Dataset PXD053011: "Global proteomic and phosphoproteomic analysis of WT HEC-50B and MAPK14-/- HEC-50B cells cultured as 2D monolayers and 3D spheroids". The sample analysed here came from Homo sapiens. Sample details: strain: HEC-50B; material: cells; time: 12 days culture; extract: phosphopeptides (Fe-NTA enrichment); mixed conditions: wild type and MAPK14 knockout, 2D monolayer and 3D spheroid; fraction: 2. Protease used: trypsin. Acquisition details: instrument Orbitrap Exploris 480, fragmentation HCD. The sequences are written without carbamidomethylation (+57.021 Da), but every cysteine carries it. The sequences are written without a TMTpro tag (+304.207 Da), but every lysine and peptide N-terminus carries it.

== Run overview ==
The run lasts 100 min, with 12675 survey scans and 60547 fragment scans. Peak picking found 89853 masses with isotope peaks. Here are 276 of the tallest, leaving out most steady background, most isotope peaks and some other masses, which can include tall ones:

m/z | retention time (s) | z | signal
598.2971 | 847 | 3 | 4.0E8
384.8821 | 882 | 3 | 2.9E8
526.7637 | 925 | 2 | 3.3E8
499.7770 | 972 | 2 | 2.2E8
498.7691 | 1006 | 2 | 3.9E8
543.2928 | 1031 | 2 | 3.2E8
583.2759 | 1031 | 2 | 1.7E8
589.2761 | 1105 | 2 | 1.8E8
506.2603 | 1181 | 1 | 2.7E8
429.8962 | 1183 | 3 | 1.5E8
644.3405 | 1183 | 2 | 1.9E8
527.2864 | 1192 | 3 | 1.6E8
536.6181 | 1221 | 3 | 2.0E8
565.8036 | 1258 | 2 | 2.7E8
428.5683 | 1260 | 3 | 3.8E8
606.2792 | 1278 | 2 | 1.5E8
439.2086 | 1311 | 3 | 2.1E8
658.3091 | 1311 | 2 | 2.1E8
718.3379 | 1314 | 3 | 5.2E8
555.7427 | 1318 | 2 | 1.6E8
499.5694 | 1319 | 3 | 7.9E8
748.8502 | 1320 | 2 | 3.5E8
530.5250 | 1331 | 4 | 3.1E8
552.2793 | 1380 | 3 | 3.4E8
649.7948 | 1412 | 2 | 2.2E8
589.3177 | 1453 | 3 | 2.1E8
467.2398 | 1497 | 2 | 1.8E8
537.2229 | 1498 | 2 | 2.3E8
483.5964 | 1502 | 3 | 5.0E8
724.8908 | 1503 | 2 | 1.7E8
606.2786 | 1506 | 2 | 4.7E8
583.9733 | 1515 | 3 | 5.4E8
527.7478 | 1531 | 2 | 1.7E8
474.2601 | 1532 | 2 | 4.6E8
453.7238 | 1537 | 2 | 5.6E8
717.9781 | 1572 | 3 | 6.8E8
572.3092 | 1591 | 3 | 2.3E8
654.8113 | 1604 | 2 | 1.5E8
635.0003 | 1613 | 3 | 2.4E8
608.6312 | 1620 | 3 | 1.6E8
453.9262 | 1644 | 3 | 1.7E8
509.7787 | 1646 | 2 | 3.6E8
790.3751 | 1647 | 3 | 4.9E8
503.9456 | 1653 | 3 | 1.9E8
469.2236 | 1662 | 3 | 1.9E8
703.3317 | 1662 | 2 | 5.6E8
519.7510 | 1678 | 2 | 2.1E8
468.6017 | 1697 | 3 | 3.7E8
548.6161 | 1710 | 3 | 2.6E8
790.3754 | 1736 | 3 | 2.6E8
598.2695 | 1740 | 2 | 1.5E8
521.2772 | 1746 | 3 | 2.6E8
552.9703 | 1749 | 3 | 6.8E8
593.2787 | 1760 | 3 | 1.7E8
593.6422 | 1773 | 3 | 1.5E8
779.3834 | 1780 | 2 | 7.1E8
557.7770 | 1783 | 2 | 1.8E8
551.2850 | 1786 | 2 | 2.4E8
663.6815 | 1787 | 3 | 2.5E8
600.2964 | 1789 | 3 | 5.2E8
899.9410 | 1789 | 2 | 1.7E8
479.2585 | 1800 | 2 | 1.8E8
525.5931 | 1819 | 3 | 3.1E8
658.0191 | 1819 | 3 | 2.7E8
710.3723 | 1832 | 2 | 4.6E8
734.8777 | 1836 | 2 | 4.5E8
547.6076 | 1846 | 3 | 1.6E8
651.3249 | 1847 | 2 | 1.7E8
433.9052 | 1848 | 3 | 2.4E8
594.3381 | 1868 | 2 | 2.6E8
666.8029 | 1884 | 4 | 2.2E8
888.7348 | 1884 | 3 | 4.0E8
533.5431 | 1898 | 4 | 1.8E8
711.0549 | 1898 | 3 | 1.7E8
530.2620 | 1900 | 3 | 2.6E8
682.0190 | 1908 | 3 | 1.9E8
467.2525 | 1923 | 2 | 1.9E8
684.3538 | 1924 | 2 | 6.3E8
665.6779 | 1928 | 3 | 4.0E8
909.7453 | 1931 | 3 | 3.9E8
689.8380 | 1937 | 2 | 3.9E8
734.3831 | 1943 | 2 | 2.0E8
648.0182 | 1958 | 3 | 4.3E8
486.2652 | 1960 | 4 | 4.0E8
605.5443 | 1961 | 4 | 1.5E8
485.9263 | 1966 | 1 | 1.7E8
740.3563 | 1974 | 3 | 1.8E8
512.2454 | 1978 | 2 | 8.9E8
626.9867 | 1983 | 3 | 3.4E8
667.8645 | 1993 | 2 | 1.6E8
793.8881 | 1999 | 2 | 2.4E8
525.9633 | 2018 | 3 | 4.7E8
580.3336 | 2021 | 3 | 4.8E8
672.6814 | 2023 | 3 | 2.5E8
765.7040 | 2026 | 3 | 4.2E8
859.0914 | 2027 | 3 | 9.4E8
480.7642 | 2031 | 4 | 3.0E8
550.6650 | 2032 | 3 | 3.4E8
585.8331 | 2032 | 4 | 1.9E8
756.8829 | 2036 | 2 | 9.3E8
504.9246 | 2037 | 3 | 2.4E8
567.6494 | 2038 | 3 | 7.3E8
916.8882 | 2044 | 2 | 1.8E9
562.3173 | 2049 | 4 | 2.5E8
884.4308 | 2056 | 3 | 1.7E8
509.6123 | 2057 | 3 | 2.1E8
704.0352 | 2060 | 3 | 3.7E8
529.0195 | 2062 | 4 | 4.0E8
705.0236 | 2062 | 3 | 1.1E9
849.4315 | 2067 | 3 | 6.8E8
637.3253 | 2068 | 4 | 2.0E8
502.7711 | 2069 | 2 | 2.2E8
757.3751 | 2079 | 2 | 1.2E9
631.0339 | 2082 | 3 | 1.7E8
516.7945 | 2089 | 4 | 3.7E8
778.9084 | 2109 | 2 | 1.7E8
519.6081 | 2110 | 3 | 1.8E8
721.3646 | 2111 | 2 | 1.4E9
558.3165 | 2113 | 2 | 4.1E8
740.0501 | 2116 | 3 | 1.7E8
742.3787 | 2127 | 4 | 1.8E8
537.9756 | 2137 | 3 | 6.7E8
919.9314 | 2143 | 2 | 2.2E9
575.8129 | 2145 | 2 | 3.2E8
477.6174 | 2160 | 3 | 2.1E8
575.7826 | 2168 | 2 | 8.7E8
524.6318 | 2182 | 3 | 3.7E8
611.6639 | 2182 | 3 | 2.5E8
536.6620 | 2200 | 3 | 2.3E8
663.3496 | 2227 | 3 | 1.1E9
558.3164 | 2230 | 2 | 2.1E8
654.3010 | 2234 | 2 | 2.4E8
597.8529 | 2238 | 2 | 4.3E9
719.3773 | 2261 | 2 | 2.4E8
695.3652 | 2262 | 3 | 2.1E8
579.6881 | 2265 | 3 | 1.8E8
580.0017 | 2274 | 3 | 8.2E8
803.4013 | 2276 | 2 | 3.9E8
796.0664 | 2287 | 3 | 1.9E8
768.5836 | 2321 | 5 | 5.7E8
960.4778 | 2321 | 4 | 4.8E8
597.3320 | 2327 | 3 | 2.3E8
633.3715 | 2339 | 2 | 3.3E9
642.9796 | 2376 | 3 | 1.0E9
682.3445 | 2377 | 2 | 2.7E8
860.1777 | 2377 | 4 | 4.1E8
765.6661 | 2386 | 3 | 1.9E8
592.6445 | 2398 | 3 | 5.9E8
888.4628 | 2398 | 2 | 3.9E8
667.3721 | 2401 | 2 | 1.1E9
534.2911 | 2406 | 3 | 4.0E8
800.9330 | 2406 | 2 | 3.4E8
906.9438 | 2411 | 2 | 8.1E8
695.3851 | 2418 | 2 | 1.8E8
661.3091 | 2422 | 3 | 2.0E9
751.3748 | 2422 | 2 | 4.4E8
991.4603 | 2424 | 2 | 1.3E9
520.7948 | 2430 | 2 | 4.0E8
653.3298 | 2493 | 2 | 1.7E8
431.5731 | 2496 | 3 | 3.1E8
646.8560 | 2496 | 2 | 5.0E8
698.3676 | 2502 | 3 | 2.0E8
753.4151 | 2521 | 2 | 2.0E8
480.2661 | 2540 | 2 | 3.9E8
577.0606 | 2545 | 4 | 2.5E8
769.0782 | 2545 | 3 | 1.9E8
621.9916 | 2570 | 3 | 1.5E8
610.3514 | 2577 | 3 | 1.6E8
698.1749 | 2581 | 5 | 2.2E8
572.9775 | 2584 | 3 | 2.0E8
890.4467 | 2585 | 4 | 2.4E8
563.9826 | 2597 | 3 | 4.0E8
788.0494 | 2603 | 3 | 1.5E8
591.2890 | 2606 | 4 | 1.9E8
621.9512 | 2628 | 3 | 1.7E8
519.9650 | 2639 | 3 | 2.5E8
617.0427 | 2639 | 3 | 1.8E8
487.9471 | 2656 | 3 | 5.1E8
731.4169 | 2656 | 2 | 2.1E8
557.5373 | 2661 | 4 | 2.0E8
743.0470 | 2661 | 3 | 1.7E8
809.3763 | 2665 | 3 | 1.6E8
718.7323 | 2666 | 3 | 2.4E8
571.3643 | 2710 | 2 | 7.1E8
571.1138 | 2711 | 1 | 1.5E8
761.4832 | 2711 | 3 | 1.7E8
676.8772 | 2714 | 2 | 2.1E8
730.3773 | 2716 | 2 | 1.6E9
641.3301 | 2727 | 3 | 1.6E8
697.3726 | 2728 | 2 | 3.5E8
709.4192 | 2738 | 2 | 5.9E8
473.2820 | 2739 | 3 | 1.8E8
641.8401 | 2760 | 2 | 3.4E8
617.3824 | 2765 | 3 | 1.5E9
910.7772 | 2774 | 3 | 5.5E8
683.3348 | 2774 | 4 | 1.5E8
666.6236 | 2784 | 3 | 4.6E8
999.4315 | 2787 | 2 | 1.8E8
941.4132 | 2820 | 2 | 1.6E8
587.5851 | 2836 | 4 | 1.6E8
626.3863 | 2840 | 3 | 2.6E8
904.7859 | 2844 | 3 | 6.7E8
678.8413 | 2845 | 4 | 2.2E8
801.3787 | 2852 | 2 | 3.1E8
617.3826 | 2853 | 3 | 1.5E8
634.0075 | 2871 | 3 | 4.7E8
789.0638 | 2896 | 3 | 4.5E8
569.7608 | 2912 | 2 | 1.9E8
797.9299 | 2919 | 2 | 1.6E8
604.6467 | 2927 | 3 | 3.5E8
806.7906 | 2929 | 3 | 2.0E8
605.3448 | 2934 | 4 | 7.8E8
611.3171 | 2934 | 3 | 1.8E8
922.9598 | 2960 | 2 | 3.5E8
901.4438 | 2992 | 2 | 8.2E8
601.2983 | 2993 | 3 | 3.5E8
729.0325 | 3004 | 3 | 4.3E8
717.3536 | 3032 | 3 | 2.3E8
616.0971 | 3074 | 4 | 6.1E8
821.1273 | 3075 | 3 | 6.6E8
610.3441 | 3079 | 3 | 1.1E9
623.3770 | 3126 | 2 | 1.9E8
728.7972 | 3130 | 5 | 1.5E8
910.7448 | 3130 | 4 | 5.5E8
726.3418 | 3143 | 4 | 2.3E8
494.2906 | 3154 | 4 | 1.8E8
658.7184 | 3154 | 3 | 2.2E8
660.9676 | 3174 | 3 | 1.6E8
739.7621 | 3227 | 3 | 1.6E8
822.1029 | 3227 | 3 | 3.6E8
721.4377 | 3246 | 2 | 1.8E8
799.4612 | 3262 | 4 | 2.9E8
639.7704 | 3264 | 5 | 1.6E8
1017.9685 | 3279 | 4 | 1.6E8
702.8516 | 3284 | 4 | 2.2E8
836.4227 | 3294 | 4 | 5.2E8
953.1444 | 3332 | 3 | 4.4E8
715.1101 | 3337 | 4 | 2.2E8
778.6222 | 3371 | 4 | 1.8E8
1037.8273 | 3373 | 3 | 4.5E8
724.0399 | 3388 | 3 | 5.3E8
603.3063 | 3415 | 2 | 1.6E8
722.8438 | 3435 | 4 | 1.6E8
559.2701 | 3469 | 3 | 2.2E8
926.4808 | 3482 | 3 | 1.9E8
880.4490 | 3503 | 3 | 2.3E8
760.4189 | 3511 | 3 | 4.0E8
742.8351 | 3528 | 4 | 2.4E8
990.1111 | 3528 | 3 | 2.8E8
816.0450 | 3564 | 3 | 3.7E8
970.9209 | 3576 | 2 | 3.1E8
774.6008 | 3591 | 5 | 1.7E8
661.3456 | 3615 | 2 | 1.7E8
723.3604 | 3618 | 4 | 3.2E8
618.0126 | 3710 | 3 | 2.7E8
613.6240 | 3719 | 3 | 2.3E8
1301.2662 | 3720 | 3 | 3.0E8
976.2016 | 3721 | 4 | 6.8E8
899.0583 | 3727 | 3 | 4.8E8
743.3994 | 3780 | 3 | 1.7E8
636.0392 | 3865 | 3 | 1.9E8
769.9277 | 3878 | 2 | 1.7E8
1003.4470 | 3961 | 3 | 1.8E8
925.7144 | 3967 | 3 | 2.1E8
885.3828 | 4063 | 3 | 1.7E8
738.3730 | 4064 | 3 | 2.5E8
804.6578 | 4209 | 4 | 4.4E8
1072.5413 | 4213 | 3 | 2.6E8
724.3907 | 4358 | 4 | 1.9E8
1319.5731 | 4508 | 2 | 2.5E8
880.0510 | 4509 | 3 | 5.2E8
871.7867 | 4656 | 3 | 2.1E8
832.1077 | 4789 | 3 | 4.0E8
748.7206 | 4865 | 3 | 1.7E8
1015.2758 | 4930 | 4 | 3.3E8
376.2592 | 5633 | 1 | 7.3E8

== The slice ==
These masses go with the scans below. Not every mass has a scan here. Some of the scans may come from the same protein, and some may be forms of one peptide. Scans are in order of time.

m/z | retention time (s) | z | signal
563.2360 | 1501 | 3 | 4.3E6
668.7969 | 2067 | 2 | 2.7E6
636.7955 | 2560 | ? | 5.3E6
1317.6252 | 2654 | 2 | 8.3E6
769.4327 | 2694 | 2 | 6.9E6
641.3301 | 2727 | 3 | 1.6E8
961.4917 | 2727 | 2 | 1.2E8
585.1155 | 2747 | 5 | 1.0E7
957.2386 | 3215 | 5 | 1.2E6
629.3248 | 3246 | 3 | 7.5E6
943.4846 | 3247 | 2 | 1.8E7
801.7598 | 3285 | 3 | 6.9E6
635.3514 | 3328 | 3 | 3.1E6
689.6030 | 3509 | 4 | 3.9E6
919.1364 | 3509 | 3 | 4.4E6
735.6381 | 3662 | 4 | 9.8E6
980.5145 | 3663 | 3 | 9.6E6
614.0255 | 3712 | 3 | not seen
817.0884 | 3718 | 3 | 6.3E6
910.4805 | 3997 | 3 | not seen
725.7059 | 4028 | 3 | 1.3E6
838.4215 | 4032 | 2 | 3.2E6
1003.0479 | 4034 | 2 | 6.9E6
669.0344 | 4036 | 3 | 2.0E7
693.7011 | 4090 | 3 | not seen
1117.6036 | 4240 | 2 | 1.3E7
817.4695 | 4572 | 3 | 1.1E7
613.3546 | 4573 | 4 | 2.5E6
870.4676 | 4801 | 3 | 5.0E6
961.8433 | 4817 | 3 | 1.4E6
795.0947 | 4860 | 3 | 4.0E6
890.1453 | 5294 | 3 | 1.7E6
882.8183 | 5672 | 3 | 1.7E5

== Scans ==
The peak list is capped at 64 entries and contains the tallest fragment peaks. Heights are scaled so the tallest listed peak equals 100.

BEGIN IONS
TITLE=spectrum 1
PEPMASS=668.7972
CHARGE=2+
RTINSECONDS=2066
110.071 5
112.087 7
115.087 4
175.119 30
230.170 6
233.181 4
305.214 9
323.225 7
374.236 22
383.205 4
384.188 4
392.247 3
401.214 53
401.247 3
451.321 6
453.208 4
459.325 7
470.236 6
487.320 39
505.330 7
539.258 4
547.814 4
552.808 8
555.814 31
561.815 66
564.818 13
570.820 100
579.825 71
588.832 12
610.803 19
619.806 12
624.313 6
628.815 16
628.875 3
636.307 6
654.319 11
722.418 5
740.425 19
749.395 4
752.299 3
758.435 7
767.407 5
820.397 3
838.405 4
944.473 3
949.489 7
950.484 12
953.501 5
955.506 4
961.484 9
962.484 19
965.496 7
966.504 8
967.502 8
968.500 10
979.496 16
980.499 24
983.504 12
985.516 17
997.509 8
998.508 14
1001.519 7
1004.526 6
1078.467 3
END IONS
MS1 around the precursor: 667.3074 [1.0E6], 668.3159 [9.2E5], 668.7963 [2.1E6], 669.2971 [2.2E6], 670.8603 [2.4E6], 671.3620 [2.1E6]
Peak identities: y1 (175.119), y3 (401.214), y6 (752.299), y3-H2O (383.205), y3-NH3 (384.188), y4-H3PO4 (470.236), y6-H3PO4 (654.319), y7-H3PO4 (767.407), b2-H3PO4 (487.320), b5-H3PO4 (838.405), precursor-H3PO4++ (619.806), Imm-R-NH3 (112.087), cleaved tag (305.214)
Ranking:
- S(ph)LPSS(ph)PER	98%
Protein: Protein phosphatase 1 regulatory subunit 3D (PPP1R3D, O95685)

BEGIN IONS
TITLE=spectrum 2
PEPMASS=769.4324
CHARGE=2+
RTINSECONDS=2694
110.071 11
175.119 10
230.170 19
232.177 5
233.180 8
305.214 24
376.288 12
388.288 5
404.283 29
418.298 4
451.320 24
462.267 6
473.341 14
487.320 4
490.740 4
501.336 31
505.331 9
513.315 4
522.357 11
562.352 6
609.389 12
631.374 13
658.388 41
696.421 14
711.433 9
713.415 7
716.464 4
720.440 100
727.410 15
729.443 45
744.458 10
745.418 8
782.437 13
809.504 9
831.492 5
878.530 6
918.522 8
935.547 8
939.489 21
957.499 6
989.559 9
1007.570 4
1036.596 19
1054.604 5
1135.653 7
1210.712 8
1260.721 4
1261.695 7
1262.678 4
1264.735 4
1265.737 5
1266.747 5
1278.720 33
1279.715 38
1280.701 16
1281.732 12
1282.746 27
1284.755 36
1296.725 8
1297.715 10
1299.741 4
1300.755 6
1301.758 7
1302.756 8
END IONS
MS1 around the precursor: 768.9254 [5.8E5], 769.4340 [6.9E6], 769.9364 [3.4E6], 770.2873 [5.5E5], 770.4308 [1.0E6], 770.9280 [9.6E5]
Peak identities: y1 (451.320), y2 (522.357), y3 (609.389), y4 (696.421), y5 (809.504), b1 (404.283), b2 (505.331), b3 (562.352), y6-H3PO4 (878.530), y7-H3PO4 (935.547), y8-H3PO4 (1036.596), b2-H2O (487.320), b4-H3PO4 (631.374), b5-H3PO4 (744.458), b6-H3PO4 (831.492), b7-H3PO4 (918.522), b8-H3PO4 (989.559), a1 (376.288), precursor-H3PO4++ (720.440), cleaved tag (305.214)
Ranking:
- VTGS(ph)LSSAK	90%
Protein: Flap endonuclease 1 (FEN1, P39748)

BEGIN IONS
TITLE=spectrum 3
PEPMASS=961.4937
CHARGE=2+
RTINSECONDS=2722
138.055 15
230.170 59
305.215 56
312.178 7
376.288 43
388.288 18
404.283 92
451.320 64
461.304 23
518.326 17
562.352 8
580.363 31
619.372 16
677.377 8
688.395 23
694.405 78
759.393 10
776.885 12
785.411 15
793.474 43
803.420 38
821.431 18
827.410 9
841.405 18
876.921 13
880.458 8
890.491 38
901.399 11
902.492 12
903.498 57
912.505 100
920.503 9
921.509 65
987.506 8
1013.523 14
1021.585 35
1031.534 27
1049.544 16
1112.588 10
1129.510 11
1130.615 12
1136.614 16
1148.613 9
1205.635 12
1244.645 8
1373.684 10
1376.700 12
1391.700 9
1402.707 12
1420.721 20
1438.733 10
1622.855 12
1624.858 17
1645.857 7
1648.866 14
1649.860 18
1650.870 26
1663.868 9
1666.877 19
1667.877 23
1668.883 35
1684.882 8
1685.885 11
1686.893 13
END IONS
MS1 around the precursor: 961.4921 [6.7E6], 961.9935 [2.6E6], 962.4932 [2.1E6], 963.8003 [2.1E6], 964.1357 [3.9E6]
Peak identities: y1 (451.320), y2 (580.363), y3 (694.405), y4 (793.474), y6 (1021.585), y7 (1136.614), b1 (404.283), b2 (461.304), b3 (518.326), b4 (619.372), b6 (901.399), b8 (1129.510), y2-H2O (562.352), y3-NH3 (677.377), y8-H3PO4 (1205.635), y11-H3PO4 (1420.721), b5-H3PO4 (688.395), b6-H3PO4 (803.420), b7-H3PO4 (902.492), b8-H3PO4 (1031.534), b10-H3PO4 (1244.645), b11-H3PO4 (1373.684), a1 (376.288), precursor-H3PO4++ (912.505), cleaved tag (305.215)
Ranking:
- VGGTS(ph)DVEVNEK	99%
Protein: 60 kDa heat shock protein, mitochondrial (HSPD1, P10809)

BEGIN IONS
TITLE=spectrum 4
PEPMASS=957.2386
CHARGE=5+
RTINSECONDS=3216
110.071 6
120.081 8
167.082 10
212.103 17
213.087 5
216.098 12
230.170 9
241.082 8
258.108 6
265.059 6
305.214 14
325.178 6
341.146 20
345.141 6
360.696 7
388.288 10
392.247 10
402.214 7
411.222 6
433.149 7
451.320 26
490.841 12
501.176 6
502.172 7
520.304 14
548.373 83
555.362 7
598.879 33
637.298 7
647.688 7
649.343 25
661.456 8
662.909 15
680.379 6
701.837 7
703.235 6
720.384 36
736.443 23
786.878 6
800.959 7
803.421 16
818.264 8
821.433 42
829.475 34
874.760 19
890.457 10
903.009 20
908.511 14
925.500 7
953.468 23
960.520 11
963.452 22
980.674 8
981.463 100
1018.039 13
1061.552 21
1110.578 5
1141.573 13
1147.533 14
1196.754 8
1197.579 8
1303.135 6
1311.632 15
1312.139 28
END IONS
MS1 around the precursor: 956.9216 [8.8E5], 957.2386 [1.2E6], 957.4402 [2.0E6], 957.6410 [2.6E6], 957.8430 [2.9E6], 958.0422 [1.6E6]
Peak identities: y1 (451.320), y2 (548.373), y3 (980.674), y3++ (490.841), y4++ (555.362), y5 (1196.754), y5++ (598.879), y6++ (662.909), y7++ (736.443), y8++ (800.959), y9++ (829.475), y10++ (903.009), y11++ (960.520), y12++ (1018.039), y13++ (1061.552), y14++ (1141.573), y17++ (1311.632), y17+++ (874.760), y26+++ (1147.533), b1 (392.247), b2 (520.304), b3 (649.343), b4 (720.384), b5 (821.433), b6 (981.463), y15-NH3++ (1197.579), y17-NH3++ (1303.135), b5-H2O (803.421), b6-H2O (963.452), a6 (953.468), internal PN (212.103), internal SQ (216.098), internal QE (258.108), internal PS(ph) (265.059), internal PNE (341.146), internal SQE (345.141), internal PS(ph)PA (433.149), internal PNEC (501.176), internal PNECSD (703.235), Imm-F (120.081), cleaved tag (305.214), y17++ 13C (1312.139)
Ranking:
- SQEATCPS(ph)PASSGASQETPNECSDDFGEFQSEKPK	85%
- SQEATCPSPAS(ph)SGASQETPNECSDDFGEFQSEKPK	5%
Protein: Synergin gamma (SYNRG, Q9UMZ2)

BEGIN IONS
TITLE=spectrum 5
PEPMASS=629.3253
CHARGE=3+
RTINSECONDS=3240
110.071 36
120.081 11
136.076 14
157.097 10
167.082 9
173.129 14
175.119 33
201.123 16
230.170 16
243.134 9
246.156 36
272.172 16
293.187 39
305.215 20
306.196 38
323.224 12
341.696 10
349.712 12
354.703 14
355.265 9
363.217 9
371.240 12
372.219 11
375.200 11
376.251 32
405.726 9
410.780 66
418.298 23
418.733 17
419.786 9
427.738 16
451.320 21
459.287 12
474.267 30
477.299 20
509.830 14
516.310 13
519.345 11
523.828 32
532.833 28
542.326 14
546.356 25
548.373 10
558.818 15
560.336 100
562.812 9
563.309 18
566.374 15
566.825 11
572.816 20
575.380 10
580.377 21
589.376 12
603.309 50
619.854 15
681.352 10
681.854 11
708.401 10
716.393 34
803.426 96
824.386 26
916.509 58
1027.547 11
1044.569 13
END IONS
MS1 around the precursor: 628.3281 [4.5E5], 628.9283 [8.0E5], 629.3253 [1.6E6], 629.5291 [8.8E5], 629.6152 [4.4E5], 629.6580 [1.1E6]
Peak identities: y1 (175.119), y2 (246.156), y3 (375.200), y4 (474.267), y5 (603.309), y6 (716.393), y7 (803.426), y8 (916.509), y9 (1044.569), b1 (376.251), b2 (477.299), y9-NH3 (1027.547), b2-H2O (459.287), b3-H3PO4 (560.336), b5-H2O (824.386), internal LS-CO (173.129), internal LS (201.123), internal IE (243.134), cleaved tag (305.215)
Ranking:
- ATT(ph)PSQLSIEVEAR	95%
Protein: NHS-like protein 2 (NHSL2, Q5HYW2)

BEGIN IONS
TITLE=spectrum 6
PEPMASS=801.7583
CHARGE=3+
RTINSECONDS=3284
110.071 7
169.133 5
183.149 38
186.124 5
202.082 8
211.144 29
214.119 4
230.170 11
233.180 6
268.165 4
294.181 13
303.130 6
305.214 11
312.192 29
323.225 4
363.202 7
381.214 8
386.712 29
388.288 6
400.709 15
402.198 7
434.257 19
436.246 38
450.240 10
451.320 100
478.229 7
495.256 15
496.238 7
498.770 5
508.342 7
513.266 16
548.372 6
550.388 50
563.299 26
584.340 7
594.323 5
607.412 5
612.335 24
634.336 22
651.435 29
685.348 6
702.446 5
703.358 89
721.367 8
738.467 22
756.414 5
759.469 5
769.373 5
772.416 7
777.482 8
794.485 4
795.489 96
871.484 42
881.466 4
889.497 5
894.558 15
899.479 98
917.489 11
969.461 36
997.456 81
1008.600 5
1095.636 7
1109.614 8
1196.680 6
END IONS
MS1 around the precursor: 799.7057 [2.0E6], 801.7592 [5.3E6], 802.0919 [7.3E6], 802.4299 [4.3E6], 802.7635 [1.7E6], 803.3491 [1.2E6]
Peak identities: y1 (451.320), y2 (550.388), y3 (651.435), y4 (738.467), y5 (795.489), y6 (894.558), y7 (1008.600), y8 (1095.636), y9 (1196.680), b1 (434.257), b2 (563.299), b3 (634.336), b6 (997.456), y5-H2O (777.482), b4-H3PO4 (703.358), b6-H3PO4 (899.479), b8-H3PO4 (1109.614), a6 (969.461), internal PL-CO (183.149), internal NV-CO (186.124), internal SN (202.082), internal PL (211.144), internal NV (214.119), internal PVP (294.181), internal TSN (303.130), internal PLT (312.192), internal TSNV (402.198), internal PLTSN (513.266), internal PLTSNV (612.335), cleaved tag (305.214)
Ranking:
- EEAS(ph)PVPLTSNVGSTVK	99%
Protein: Synergin gamma (SYNRG, Q9UMZ2)

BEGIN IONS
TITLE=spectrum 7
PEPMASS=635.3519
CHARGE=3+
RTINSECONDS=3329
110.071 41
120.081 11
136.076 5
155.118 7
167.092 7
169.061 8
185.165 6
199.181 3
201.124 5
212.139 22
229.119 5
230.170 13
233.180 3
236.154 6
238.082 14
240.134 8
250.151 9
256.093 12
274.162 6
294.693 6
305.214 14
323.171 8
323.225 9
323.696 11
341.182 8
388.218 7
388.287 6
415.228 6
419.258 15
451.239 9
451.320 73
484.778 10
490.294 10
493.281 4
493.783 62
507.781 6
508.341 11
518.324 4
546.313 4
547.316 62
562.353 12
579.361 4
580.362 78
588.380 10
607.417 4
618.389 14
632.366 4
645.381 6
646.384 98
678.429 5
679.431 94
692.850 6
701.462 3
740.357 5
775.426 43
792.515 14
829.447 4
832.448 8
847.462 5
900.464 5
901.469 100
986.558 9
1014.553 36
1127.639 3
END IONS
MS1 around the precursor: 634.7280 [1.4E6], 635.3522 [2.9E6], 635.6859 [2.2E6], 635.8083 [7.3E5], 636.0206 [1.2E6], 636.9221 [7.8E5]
Peak identities: y1 (451.320), y2 (580.362), y3 (679.431), y4 (792.515), b1 (419.258), b2 (490.294), b3 (547.316), b4 (646.384), b5 (775.426), b6 (832.448), y2-H2O (562.353), b7-H3PO4 (901.469), b8-H3PO4 (1014.553), b9-H3PO4 (1127.639), a4 (618.389), internal VE-CO (201.124), internal VE (229.119), cleaved tag (305.214)
Ranking:
- NAGVEGS(ph)LIVEK	99%
Protein: 60 kDa heat shock protein, mitochondrial (HSPD1, P10809)

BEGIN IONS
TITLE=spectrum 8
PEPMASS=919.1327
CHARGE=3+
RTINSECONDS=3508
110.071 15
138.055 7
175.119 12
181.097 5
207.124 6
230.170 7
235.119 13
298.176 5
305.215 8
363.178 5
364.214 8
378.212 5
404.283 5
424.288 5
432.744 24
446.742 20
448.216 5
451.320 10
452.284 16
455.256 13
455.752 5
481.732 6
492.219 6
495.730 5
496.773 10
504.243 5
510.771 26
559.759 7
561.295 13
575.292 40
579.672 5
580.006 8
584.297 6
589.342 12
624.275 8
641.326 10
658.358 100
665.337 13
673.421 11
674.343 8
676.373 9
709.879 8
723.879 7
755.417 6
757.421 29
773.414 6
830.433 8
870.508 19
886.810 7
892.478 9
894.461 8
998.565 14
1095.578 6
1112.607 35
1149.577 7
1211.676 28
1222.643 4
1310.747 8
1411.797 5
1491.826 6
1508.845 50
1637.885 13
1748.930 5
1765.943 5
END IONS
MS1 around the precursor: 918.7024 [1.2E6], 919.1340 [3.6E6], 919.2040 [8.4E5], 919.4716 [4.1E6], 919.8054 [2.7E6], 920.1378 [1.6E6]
Peak identities: y1 (175.119), y3++ (181.097), y4 (448.216), y5 (561.295), y6 (658.358), y7 (757.421), y8 (870.508), y9 (998.565), y10 (1112.607), y11 (1211.676), y12 (1310.747), y13 (1411.797), y14 (1508.845), y15 (1637.885), y16 (1765.943), b1 (452.284), b2 (589.342), b5++ (495.730), b6++ (559.759), b7++ (624.275), y6-NH3 (641.326), y10-NH3 (1095.578), y14-NH3 (1491.826), y16-NH3 (1748.930), b4-H3PO4 (755.417), b4-H3PO4++ (378.212), b5-H3PO4 (892.478), b5-H3PO4++ (446.742), b6-H3PO4++ (510.771), b7-H3PO4 (1149.577), b7-H3PO4++ (575.292), b9-H3PO4++ (674.343), b10-H3PO4++ (723.879), b11-H3PO4++ (773.414), b12-H3PO4++ (830.433), b13-H3PO4++ (894.461), a1 (424.288), internal PH-CO (207.124), internal PH (235.119), internal PTV (298.176), internal PHQ (363.178), internal PHQE (492.219), Imm-H (110.071), cleaved tag (305.215)
Ranking:
- FHS(ph)PHQEPTVVNQIVPLSGER	99%
Protein: Poly(A) RNA polymerase GLD2 (TENT2, Q6PIY7)

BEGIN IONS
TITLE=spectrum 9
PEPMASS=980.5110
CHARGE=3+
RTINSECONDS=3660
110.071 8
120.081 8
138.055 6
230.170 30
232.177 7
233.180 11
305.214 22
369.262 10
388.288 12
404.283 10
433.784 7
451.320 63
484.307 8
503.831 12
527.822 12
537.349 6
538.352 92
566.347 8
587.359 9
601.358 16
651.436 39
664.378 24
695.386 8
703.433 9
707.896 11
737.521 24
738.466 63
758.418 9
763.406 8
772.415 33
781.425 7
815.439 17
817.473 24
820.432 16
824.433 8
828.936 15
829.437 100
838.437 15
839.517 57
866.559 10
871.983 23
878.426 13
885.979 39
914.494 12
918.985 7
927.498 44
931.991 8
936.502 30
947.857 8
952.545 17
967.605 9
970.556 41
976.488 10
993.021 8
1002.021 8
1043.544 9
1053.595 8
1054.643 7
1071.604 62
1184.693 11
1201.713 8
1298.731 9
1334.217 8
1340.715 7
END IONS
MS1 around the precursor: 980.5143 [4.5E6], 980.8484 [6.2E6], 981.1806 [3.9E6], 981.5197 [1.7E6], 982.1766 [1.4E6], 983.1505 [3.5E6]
Peak identities: y1 (451.320), y2 (538.352), y3 (651.436), y4 (738.466), y5 (839.517), y6 (970.556), y7 (1071.604), y8 (1184.693), y9 (1298.731), b1 (737.521), b1++ (369.262), b2 (866.559), b2++ (433.784), b3 (967.605), b3++ (484.307), b4 (1054.643), b4++ (527.822), b5 (1201.713), b5++ (601.358), b10++ (878.426), y6-H2O (952.545), y7-H2O (1053.595), b7-H3PO4++ (664.378), b8-H3PO4++ (707.896), b9-H3PO4++ (772.415), b10-H3PO4++ (829.437), b11-H3PO4++ (885.979), b12-H3PO4++ (936.502), b12-H2O++ (976.488), b13-H3PO4++ (1002.021), precursor-H3PO4+++ (947.857), Imm-F (120.081), cleaved tag (305.214)
Ranking:
- KETSFGS(ph)SENITMTSLSK	95%
- KETSFGSS(ph)ENITMTSLSK	5%
Protein: Synergin gamma (SYNRG, Q9UMZ2)

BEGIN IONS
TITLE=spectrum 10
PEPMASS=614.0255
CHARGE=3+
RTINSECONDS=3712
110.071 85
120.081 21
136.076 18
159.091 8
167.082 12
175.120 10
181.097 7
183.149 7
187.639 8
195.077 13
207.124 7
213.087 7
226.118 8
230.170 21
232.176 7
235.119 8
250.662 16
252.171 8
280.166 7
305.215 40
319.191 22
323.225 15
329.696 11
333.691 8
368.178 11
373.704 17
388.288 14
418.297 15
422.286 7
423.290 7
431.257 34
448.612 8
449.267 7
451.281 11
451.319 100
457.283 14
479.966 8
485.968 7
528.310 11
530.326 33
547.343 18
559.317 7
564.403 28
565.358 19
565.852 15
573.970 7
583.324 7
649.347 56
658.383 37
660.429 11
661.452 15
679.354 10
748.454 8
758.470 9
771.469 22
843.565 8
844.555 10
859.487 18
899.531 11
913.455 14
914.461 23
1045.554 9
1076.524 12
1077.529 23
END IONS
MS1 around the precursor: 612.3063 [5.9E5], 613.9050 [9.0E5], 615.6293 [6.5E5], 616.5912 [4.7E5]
Peak identities: y1 (451.319), y2 (564.403), y3 (661.452), b2 (530.326), b3 (658.383), b4 (771.469), b5 (899.531), y5-H3PO4 (843.565), y5-H3PO4++ (422.286), y7-NH3++ (583.324), cleaved tag (305.215)
Ranking:
- PQQLQLS(ph)PLK	99%
Protein: Ribonucleoside-diphosphate reductase subunit M2 (RRM2, P31350)

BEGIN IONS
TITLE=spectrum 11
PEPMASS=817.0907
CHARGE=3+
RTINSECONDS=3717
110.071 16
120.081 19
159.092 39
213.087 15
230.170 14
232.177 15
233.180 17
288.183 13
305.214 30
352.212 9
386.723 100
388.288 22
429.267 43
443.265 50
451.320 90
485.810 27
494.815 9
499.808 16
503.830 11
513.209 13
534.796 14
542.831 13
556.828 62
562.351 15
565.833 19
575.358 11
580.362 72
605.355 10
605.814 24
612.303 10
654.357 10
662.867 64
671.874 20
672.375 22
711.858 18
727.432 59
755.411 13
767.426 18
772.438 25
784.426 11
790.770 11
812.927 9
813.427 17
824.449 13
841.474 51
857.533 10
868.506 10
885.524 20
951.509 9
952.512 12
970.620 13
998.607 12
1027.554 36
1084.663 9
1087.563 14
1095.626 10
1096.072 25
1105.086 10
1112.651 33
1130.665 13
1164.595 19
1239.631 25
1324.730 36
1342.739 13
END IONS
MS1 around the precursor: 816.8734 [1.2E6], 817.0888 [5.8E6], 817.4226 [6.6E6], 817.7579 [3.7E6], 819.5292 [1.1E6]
Peak identities: y1 (451.320), y2 (580.362), y3 (727.432), y4 (841.474), y5 (1027.554), y7 (1239.631), b2 (575.358), b2++ (288.183), b3++ (352.212), b7++ (605.814), b9++ (711.858), y2-H2O (562.351), y4-NH3 (824.449), b4-H3PO4 (772.438), b4-H3PO4++ (386.723), b5-H3PO4 (885.524), b5-H3PO4++ (443.265), b6-H3PO4 (998.607), b6-H3PO4++ (499.808), b7-H3PO4 (1112.651), b7-H3PO4++ (556.828), b8-H3PO4++ (605.355), b9-H3PO4 (1324.730), b9-H3PO4++ (662.867), b11-H3PO4++ (812.927), precursor-H3PO4+++ (784.426), internal PD (213.087), internal NPDW (513.209), Imm-F (120.081), Imm-W (159.092), cleaved tag (305.214), b11-H3PO4++ 13C (813.427)
Ranking:
- NRQS(ph)IINPDWNFEK	99%
Protein: Vesicle-fusing ATPase (NSF, P46459)

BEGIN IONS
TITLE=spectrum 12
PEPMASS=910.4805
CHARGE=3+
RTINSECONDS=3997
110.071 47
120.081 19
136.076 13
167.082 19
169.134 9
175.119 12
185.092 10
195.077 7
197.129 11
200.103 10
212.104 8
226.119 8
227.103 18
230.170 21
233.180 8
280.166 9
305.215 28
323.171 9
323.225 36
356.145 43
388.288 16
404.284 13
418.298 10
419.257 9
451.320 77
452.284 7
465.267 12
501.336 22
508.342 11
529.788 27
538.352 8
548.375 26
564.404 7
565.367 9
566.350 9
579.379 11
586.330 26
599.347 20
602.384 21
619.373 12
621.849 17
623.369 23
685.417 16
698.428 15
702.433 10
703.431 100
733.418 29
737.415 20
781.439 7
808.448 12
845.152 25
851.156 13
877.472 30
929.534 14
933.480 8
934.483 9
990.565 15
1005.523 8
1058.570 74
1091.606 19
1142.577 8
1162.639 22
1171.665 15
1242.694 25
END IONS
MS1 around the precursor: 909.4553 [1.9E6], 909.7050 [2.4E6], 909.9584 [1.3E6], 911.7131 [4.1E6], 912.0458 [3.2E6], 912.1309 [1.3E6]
Peak identities: y1 (451.320), y2 (566.350), y3 (623.369), y4 (737.415), y5 (808.448), b2 (501.336), b3 (602.384), b4 (703.431), b6 (929.534), b7 (1058.570), b8 (1171.665), b9 (1242.694), y6-H3PO4 (877.472), y8-H3PO4 (1091.606), y9-H3PO4 (1162.639), b4-H2O (685.417), internal AQ (200.103), internal PE (227.103), internal PEE (356.145), cleaved tag (305.215)
Ranking:
- PVTTPEEIAQVATIS(ph)ANGDK	98%
Protein: 60 kDa heat shock protein, mitochondrial (HSPD1, P10809)

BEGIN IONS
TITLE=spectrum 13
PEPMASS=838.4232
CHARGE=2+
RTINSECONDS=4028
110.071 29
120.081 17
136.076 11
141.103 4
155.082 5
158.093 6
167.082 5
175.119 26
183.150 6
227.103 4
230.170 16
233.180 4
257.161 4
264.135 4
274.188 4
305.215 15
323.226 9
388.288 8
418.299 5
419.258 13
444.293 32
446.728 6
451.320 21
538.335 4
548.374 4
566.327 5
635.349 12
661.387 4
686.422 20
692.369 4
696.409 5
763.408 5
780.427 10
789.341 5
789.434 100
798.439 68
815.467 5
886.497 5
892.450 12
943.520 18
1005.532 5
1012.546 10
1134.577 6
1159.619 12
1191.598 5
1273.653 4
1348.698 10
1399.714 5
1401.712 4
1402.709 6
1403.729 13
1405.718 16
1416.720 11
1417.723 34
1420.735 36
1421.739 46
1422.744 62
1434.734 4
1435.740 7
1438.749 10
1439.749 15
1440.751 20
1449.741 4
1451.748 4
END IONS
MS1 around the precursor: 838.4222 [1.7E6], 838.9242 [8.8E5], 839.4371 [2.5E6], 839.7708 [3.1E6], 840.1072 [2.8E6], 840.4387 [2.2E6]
Peak identities: y1 (175.119), y2 (274.188), y4 (444.293), y6 (686.422), y7 (815.467), y8 (886.497), y9 (943.520), b1 (419.258), b2 (566.327), y1-NH3 (158.093), y2-NH3 (257.161), y7-NH3 (798.439), y10-H3PO4 (1012.546), y11-H3PO4 (1159.619), b3-H3PO4 (635.349), b4-H3PO4 (692.369), b5-H3PO4 (763.408), b6-H3PO4 (892.450), b7-H3PO4 (1005.532), b8-H3PO4 (1134.577), b9-H3PO4 (1191.598), a2 (538.335), precursor-H3PO4++ (789.434), Imm-F (120.081), cleaved tag (305.215)
Ranking:
- NFS(ph)GAELEGLVR	99%
Protein: Vesicle-fusing ATPase (NSF, P46459)

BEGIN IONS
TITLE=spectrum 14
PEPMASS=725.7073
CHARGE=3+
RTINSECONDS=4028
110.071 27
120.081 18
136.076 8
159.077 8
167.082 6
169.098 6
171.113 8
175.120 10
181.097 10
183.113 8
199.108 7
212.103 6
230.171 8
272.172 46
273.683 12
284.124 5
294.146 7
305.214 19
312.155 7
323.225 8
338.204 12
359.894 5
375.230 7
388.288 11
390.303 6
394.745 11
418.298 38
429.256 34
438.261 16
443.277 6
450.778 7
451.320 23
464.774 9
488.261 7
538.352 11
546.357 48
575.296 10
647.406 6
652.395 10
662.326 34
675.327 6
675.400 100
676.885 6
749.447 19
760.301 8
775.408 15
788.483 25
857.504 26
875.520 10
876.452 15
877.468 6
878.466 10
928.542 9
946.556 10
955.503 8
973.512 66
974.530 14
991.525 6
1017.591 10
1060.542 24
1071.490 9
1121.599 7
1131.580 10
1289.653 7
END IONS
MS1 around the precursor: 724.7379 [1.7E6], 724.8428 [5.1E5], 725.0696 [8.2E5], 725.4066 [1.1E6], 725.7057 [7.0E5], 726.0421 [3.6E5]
Peak identities: y1 (175.120), y2 (272.172), y6 (760.301), y9 (1071.490), b1 (418.298), b2 (546.357), b3 (675.400), b4 (788.483), b5 (875.520), b6 (946.556), b7 (1017.591), y4-H3PO4 (488.261), y5-H3PO4 (575.296), y6-H3PO4 (662.326), y7-H3PO4 (775.408), y8-H3PO4 (876.452), y9-H3PO4 (973.512), y10-H3PO4 (1060.542), y11-H3PO4 (1131.580), y13-H3PO4 (1289.653), b5-H2O (857.504), b6-H2O (928.542), a1 (390.303), a3 (647.406), internal SA (159.077), internal PT-CO (171.113), internal PT-H2O (181.097), internal PT (199.108), Imm-F (120.081), cleaved tag (305.214)
Ranking:
- LQELSAASPTISSFS(ph)PR	98%
Protein: Fibrous sheath-interacting protein 1 (FSIP1, Q8NA03)

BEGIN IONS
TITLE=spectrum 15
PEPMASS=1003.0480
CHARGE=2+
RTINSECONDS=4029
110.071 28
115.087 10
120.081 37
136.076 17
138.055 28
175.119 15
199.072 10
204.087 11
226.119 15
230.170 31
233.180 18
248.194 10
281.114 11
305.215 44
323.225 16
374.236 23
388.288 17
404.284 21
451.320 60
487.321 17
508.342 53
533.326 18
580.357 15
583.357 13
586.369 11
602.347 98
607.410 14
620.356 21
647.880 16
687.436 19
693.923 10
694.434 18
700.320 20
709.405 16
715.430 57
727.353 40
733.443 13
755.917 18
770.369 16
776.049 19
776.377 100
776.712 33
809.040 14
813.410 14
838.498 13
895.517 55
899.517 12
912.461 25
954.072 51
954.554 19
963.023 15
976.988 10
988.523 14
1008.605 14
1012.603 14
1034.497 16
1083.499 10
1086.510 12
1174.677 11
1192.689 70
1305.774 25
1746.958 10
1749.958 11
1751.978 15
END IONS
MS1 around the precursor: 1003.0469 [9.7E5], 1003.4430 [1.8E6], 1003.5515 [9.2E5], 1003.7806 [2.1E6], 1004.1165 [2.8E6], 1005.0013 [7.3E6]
Peak identities: y1 (451.320), y2 (508.342), y3 (607.410), y4 (694.434), y6 (838.498), y7 (895.517), y8 (1008.605), y10 (1192.689), y11 (1305.774), b3 (700.320), b4 (813.410), y10-H2O (1174.677), b2-H3PO4 (487.321), b3-H3PO4 (602.347), b4-H3PO4 (715.430), b6-H3PO4 (899.517), b7-H3PO4 (1012.603), cleaved tag (305.215)
Ranking:
- S(ph)LDLPSIGGSSVGK	99%
Protein: Synergin gamma (SYNRG, Q9UMZ2)

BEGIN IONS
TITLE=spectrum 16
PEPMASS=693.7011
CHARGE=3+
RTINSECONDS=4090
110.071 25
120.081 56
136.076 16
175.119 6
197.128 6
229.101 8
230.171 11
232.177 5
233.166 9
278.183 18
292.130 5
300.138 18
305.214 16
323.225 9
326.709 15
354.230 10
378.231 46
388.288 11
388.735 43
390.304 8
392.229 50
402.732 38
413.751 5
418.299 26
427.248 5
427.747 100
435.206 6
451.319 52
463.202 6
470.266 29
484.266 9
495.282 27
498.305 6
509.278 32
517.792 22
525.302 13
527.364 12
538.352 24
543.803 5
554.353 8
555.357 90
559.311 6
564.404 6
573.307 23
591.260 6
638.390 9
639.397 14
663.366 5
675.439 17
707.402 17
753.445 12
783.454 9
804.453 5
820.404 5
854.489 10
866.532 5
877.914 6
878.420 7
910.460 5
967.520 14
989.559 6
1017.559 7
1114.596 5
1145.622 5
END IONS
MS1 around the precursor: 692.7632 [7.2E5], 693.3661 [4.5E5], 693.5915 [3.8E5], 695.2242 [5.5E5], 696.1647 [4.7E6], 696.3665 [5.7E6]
Peak identities: y1 (451.319), y2 (538.352), y3 (639.397), y4 (753.445), y5 (866.532), b2 (525.302), b3 (638.390), y6-H2O++ (498.305), b4-H3PO4 (707.402), b5-H3PO4 (804.453), b6-H3PO4 (967.520), b7-H3PO4 (1114.596), Imm-F (120.081), Imm-Y (136.076), cleaved tag (305.214)
Ranking:
- GYIS(ph)PYFINTSK selected as M+1	99%
Protein: 60 kDa heat shock protein, mitochondrial (HSPD1, P10809)

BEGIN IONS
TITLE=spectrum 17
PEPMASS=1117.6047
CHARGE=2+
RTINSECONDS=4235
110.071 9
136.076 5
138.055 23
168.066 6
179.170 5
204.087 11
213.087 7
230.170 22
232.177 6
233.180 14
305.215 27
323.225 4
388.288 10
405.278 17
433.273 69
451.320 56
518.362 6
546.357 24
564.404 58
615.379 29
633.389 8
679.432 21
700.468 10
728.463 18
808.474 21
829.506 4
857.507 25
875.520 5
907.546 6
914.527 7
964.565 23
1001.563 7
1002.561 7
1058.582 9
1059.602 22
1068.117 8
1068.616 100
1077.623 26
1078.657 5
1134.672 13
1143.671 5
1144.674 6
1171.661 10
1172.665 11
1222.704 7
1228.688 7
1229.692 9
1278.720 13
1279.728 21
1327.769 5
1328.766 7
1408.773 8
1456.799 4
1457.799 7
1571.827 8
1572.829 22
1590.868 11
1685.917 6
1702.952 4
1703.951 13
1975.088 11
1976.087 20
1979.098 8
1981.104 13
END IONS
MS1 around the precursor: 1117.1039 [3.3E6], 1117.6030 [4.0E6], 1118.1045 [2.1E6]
Peak identities: y1 (451.320), y2 (564.404), y3 (679.432), y4 (808.474), y5 (907.546), y6 (964.565), y8 (1134.672), y10 (1278.720), b1 (433.273), b2 (546.357), y14-H3PO4 (1702.952), b3-H3PO4 (615.379), b4-H3PO4 (728.463), b5-H3PO4 (857.507), b6-H3PO4 (914.527), b7-H3PO4 (1001.563), b8-H3PO4 (1058.582), b9-H3PO4 (1171.661), b10-H3PO4 (1228.688), b12-H3PO4 (1456.799), b13-H3PO4 (1571.827), a1 (405.278), a2 (518.362), precursor-H3PO4++ (1068.117), cleaved tag (305.215), b7-H3PO4 13C (1002.561), precursor-H3PO4++ 13C (1068.616), b9-H3PO4 13C (1172.665), b10-H3PO4 13C (1229.692), y10 13C (1279.728), b12-H3PO4 13C (1457.799), b13-H3PO4 13C (1572.829), y14-H3PO4 13C (1703.951)
Ranking:
- QLS(ph)LEGSGLGVEDLK selected as M+1	95%
- QLSLEGS(ph)GLGVEDLK selected as M+1	5%
Protein: Synergin gamma (SYNRG, Q9UMZ2)

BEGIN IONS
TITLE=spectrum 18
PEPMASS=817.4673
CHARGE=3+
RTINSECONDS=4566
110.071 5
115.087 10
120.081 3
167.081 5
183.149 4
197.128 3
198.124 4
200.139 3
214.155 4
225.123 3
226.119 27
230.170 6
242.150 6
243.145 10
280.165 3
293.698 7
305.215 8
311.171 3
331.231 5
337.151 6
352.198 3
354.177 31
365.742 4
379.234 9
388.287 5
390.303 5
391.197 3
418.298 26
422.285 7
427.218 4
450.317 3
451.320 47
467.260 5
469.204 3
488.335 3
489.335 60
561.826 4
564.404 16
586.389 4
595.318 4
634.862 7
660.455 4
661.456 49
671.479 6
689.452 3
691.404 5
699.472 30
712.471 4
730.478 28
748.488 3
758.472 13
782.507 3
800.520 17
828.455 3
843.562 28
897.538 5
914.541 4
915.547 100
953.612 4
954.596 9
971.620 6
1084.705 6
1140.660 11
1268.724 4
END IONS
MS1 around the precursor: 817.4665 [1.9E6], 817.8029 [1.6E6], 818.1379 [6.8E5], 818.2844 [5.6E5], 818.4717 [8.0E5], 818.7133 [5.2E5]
Compared with scan 10, the neutral mass is about 610.33 Da heavier. Shared peaks include scan 10's y1, y2 and y3. Moved by the same mass: scan 10's b2 to 1140.660 (b8 here), b3 to 1268.724 (b9 here).
Peak identities: y1 (451.320), y2 (564.404), y3 (661.456), y3++ (331.231), y4 (828.455), b1 (418.298), b2 (489.335), b3 (586.389), b4 (699.472), b5 (800.520), b6 (915.547), b8 (1140.660), b9 (1268.724), y4-H3PO4 (730.478), y4-H3PO4++ (365.742), y5-H3PO4 (843.562), y5-H3PO4++ (422.285), y6-H3PO4 (971.620), y7-H3PO4 (1084.705), b5-H2O (782.507), b6-H2O (897.538), a1 (390.303), a4 (671.479), internal PQ-CO (198.124), internal QL-CO (214.155), internal PQ (226.119), internal QL (242.150), internal PQQ (354.177), internal PITD (427.218), internal PQQL (467.260), internal DPQQ (469.204), internal PQQLQ (595.318), cleaved tag (305.215)
Ranking:
- LAPITDPQQLQLS(ph)PLK	99%
Protein: Ribonucleoside-diphosphate reductase subunit M2 (RRM2, P31350)

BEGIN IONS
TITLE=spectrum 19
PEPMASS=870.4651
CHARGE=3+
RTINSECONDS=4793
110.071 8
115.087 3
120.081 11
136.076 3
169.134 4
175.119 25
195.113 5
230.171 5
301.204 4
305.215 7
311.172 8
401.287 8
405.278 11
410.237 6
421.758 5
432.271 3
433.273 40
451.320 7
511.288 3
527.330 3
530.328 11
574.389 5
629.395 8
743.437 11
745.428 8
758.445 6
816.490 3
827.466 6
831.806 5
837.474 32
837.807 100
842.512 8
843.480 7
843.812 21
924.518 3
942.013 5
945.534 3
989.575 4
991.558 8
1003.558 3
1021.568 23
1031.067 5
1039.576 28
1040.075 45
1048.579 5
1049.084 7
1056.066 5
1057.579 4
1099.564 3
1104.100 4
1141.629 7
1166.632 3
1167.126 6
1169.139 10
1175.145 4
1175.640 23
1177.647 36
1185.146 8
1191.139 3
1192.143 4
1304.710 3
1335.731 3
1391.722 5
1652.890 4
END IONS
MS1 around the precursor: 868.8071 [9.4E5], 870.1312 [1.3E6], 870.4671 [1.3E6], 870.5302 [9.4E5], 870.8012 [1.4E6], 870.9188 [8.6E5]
Peak identities: y1 (175.119), y3 (401.287), y6 (758.445), b1 (433.273), b2 (530.328), b3 (629.395), b4 (743.437), b5 (842.512), b6 (989.575), b11++ (745.428), y7-H3PO4 (827.466), y8-H3PO4 (924.518), y9-H3PO4 (1021.568), y9-H3PO4++ (511.288), y19-H3PO4++ (1039.576), a1 (405.278), precursor-H3PO4+++ (837.474), internal PP (195.113), internal PVN (311.172), internal PVNV (410.237), Imm-F (120.081), cleaved tag (305.215), precursor-H3PO4+++ 13C (837.807), y19-H3PO4++ 13C (1040.075)
Ranking:
- QPVNVFLSSGRPPS(ph)VEELLR selected as M+1	95%
Protein: NHS-like protein 2 (NHSL2, Q5HYW2)

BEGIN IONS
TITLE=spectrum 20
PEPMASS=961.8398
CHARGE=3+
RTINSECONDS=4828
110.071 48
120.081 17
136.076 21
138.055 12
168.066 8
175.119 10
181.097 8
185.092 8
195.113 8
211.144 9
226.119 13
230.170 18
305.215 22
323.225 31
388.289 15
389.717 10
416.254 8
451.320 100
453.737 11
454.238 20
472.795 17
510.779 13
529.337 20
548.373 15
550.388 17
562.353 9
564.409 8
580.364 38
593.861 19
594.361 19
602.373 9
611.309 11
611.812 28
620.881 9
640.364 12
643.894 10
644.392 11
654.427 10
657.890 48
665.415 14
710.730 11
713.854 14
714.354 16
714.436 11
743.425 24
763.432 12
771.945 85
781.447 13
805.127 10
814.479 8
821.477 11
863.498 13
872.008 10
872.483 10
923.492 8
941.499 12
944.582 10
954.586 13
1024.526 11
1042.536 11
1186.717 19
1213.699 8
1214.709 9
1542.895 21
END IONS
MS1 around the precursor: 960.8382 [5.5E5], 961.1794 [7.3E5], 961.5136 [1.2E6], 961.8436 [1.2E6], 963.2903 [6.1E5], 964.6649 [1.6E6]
Peak identities: y1 (451.320), y2 (580.364), y3 (743.425), y4 (872.483), b4++ (416.254), b5 (944.582), b5++ (472.795), b6++ (529.337), b7 (1186.717), b7++ (593.861), b8++ (657.890), b9++ (714.436), b10 (1542.895), b10++ (771.945), b11++ (821.477), b12++ (872.008), y2-H2O (562.353), y5-H3PO4 (941.499), y6-H3PO4 (1042.536), b4-NH3 (814.479), b10-NH3++ (763.432), b12-NH3++ (863.498), Imm-Y (136.076), cleaved tag (305.215), b7++ 13C (594.361)
Ranking:
- RIQEIIEQLDVTTS(ph)EYEK selected as M+1	90%
- RIQEIIEQLDVTT(ph)SEYEK selected as M+1	10%
Protein: 60 kDa heat shock protein, mitochondrial (HSPD1, P10809)

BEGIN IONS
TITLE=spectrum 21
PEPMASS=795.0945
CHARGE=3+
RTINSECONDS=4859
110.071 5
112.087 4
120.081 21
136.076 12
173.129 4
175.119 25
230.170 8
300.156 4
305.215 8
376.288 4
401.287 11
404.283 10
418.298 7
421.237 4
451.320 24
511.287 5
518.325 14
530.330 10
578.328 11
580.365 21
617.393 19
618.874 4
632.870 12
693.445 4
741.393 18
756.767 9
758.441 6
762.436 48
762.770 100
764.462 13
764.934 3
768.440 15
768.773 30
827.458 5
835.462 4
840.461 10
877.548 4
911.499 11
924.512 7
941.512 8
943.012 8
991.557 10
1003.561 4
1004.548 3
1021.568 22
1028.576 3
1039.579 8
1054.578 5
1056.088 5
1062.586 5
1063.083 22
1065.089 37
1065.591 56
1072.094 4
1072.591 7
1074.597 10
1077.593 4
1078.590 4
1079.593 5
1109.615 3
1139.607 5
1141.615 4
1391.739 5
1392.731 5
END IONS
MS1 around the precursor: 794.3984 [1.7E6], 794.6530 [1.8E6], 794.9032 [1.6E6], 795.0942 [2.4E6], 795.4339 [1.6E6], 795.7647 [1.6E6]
Peak identities: y1 (175.119), y3 (401.287), y4 (530.330), y6 (758.441), b1 (404.283), b2 (518.325), b3 (617.393), b4 (764.462), b5 (877.548), b9++ (632.870), y7-H3PO4 (827.458), y8-H3PO4 (924.512), y9-H3PO4 (1021.568), y9-H3PO4++ (511.287), y17-H3PO4++ (941.512), b15-H3PO4++ (943.012), b17-H3PO4++ (1056.088), a1 (376.288), precursor-H3PO4+++ (762.436), Imm-R-NH3 (112.087), Imm-F (120.081), cleaved tag (305.215), precursor-H3PO4+++ 13C (762.770)
Ranking:
- VNVFLSSGRPPS(ph)VEELLR	99%
Protein: NHS-like protein 2 (NHSL2, Q5HYW2)

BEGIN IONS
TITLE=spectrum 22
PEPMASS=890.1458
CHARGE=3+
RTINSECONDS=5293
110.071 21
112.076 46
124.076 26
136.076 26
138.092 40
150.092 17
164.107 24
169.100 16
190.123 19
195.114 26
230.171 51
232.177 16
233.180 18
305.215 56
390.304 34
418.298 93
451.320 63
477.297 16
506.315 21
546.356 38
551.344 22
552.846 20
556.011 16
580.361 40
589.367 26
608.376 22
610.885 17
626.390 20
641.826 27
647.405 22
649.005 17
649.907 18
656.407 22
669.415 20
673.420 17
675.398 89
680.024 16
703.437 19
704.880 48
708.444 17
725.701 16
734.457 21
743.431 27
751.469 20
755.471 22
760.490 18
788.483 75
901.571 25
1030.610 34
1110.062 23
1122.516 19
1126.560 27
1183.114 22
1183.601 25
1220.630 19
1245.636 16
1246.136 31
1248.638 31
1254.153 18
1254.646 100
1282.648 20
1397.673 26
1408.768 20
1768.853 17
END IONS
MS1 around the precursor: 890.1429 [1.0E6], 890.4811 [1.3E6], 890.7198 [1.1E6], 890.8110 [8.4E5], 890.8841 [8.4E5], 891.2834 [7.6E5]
Peak identities: y1 (451.320), y2 (580.361), y3 (743.431), y8 (1282.648), y8++ (641.826), y9 (1397.673), b1 (418.298), b2 (546.356), b3 (675.398), b4 (788.483), b5 (901.571), b6 (1030.610), a1 (390.304), a3 (647.405), a4 (760.490), Imm-Y (136.076), cleaved tag (305.215)
Ranking:
- IQEIIEQLDVTTSEYEK with a sodium ion in place of a proton (+21.982 Da) (unlocalised)	90%
Protein: 60 kDa heat shock protein, mitochondrial (HSPD1, P10809)

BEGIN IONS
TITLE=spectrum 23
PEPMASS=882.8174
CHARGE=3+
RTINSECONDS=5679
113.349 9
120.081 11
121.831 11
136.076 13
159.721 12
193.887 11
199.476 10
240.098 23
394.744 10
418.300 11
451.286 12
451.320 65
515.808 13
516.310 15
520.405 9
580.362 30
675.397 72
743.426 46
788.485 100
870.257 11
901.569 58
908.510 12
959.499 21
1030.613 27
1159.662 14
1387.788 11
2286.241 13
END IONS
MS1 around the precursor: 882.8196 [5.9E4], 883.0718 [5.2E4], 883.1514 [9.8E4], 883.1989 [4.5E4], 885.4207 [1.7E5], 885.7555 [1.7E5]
Relative to scan 22, the neutral mass is about 21.99 Da lighter. The peaks in common include scan 22's b1, b3, b4, b5, b6, y1, y2 and y3.
Peak identities: y1 (451.320), y2 (580.362), y3 (743.426), y5 (959.499), b1 (418.300), b3 (675.397), b4 (788.485), b5 (901.569), b6 (1030.613), Imm-Y (136.076)
Ranking:
- IQEIIEQLDVTTSEYEK	99%
Protein: 60 kDa heat shock protein, mitochondrial (HSPD1, P10809)

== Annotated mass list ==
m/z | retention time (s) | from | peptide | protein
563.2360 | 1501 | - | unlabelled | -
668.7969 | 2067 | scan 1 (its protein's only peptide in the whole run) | S(ph)LPSS(ph)PER | PPP1R3D (rests on one peptide)
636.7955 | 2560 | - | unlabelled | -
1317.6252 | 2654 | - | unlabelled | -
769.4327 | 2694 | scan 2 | VTGS(ph)LSSAK | FEN1
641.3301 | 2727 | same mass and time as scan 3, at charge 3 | VGGTS(ph)DVEVNEK | HSPD1
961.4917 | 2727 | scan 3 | VGGTS(ph)DVEVNEK | HSPD1
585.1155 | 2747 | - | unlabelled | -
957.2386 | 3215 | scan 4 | SQEATCPS(ph)PASSGASQETPNECSDDFGEFQSEKPK (site uncertain) | SYNRG
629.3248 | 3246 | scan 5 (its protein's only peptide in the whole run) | ATT(ph)PSQLSIEVEAR | NHSL2 (rests on one peptide)
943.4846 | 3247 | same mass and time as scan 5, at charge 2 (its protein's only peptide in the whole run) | ATT(ph)PSQLSIEVEAR | NHSL2 (rests on one peptide)
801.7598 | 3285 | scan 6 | EEAS(ph)PVPLTSNVGSTVK | SYNRG
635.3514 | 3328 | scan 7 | NAGVEGS(ph)LIVEK | HSPD1
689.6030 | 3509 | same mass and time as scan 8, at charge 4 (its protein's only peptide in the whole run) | FHS(ph)PHQEPTVVNQIVPLSGER | TENT2 (rests on one peptide)
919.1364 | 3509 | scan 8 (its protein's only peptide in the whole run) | FHS(ph)PHQEPTVVNQIVPLSGER | TENT2 (rests on one peptide)
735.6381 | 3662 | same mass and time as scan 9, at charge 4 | KETSFGS(ph)SENITMTSLSK (site uncertain) | SYNRG
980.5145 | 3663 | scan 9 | KETSFGS(ph)SENITMTSLSK (site uncertain) | SYNRG
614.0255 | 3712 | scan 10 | PQQLQLS(ph)PLK | RRM2
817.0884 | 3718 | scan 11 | NRQS(ph)IINPDWNFEK | NSF
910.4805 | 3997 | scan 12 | PVTTPEEIAQVATIS(ph)ANGDK | HSPD1
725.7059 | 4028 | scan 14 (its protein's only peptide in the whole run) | LQELSAASPTISSFS(ph)PR | FSIP1 (rests on one peptide)
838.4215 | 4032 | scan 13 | NFS(ph)GAELEGLVR | NSF
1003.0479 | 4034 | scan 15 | S(ph)LDLPSIGGSSVGK | SYNRG
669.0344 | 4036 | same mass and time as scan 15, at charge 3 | S(ph)LDLPSIGGSSVGK | SYNRG
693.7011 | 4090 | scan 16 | GYIS(ph)PYFINTSK selected as M+1 | HSPD1
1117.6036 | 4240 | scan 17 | QLS(ph)LEGSGLGVEDLK selected as M+1 (site uncertain) | SYNRG
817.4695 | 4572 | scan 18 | LAPITDPQQLQLS(ph)PLK | RRM2
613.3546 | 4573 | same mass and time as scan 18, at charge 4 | LAPITDPQQLQLS(ph)PLK | RRM2
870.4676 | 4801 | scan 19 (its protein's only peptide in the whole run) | QPVNVFLSSGRPPS(ph)VEELLR selected as M+1 | NHSL2 (rests on one peptide)
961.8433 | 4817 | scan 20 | RIQEIIEQLDVTTS(ph)EYEK selected as M+1 (site uncertain) | HSPD1
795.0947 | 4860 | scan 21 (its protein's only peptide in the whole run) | VNVFLSSGRPPS(ph)VEELLR | NHSL2 (rests on one peptide)
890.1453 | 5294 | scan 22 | IQEIIEQLDVTTSEYEK, carrying a sodium ion in place of a proton (+21.982 Da) at an undetermined site | HSPD1
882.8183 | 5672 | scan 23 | IQEIIEQLDVTTSEYEK | HSPD1

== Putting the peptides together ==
- Scans 3, 7, 12, 16, 20, 22 and 23: 6 peptides of 60 kDa heat shock protein, mitochondrial (HSPD1, P10809). These scans cover residues 161-180, 222-233, 370-387, 406-417 and 482-493 of its 573 residues.
- Scans 4, 6, 9, 15 and 17: 5 peptides of Synergin gamma (SYNRG, Q9UMZ2). These scans cover residues 717-733, 750-764, 812-825, 929-946 and 999-1033 of its 1314 residues.
- Scans 5, 19 and 21: 3 peptides of NHS-like protein 2 (NHSL2, Q5HYW2). These scans cover residues 115-134 and 684-697 of its 1225 residues.
- Scans 10 and 18: 2 peptides of Ribonucleoside-diphosphate reductase subunit M2 (RRM2, P31350). These scans cover residues 8-23 of its 389 residues.
- Scans 11 and 13: 2 peptides of Vesicle-fusing ATPase (NSF, P46459). These scans cover residues 204-217 and 435-446 of its 744 residues.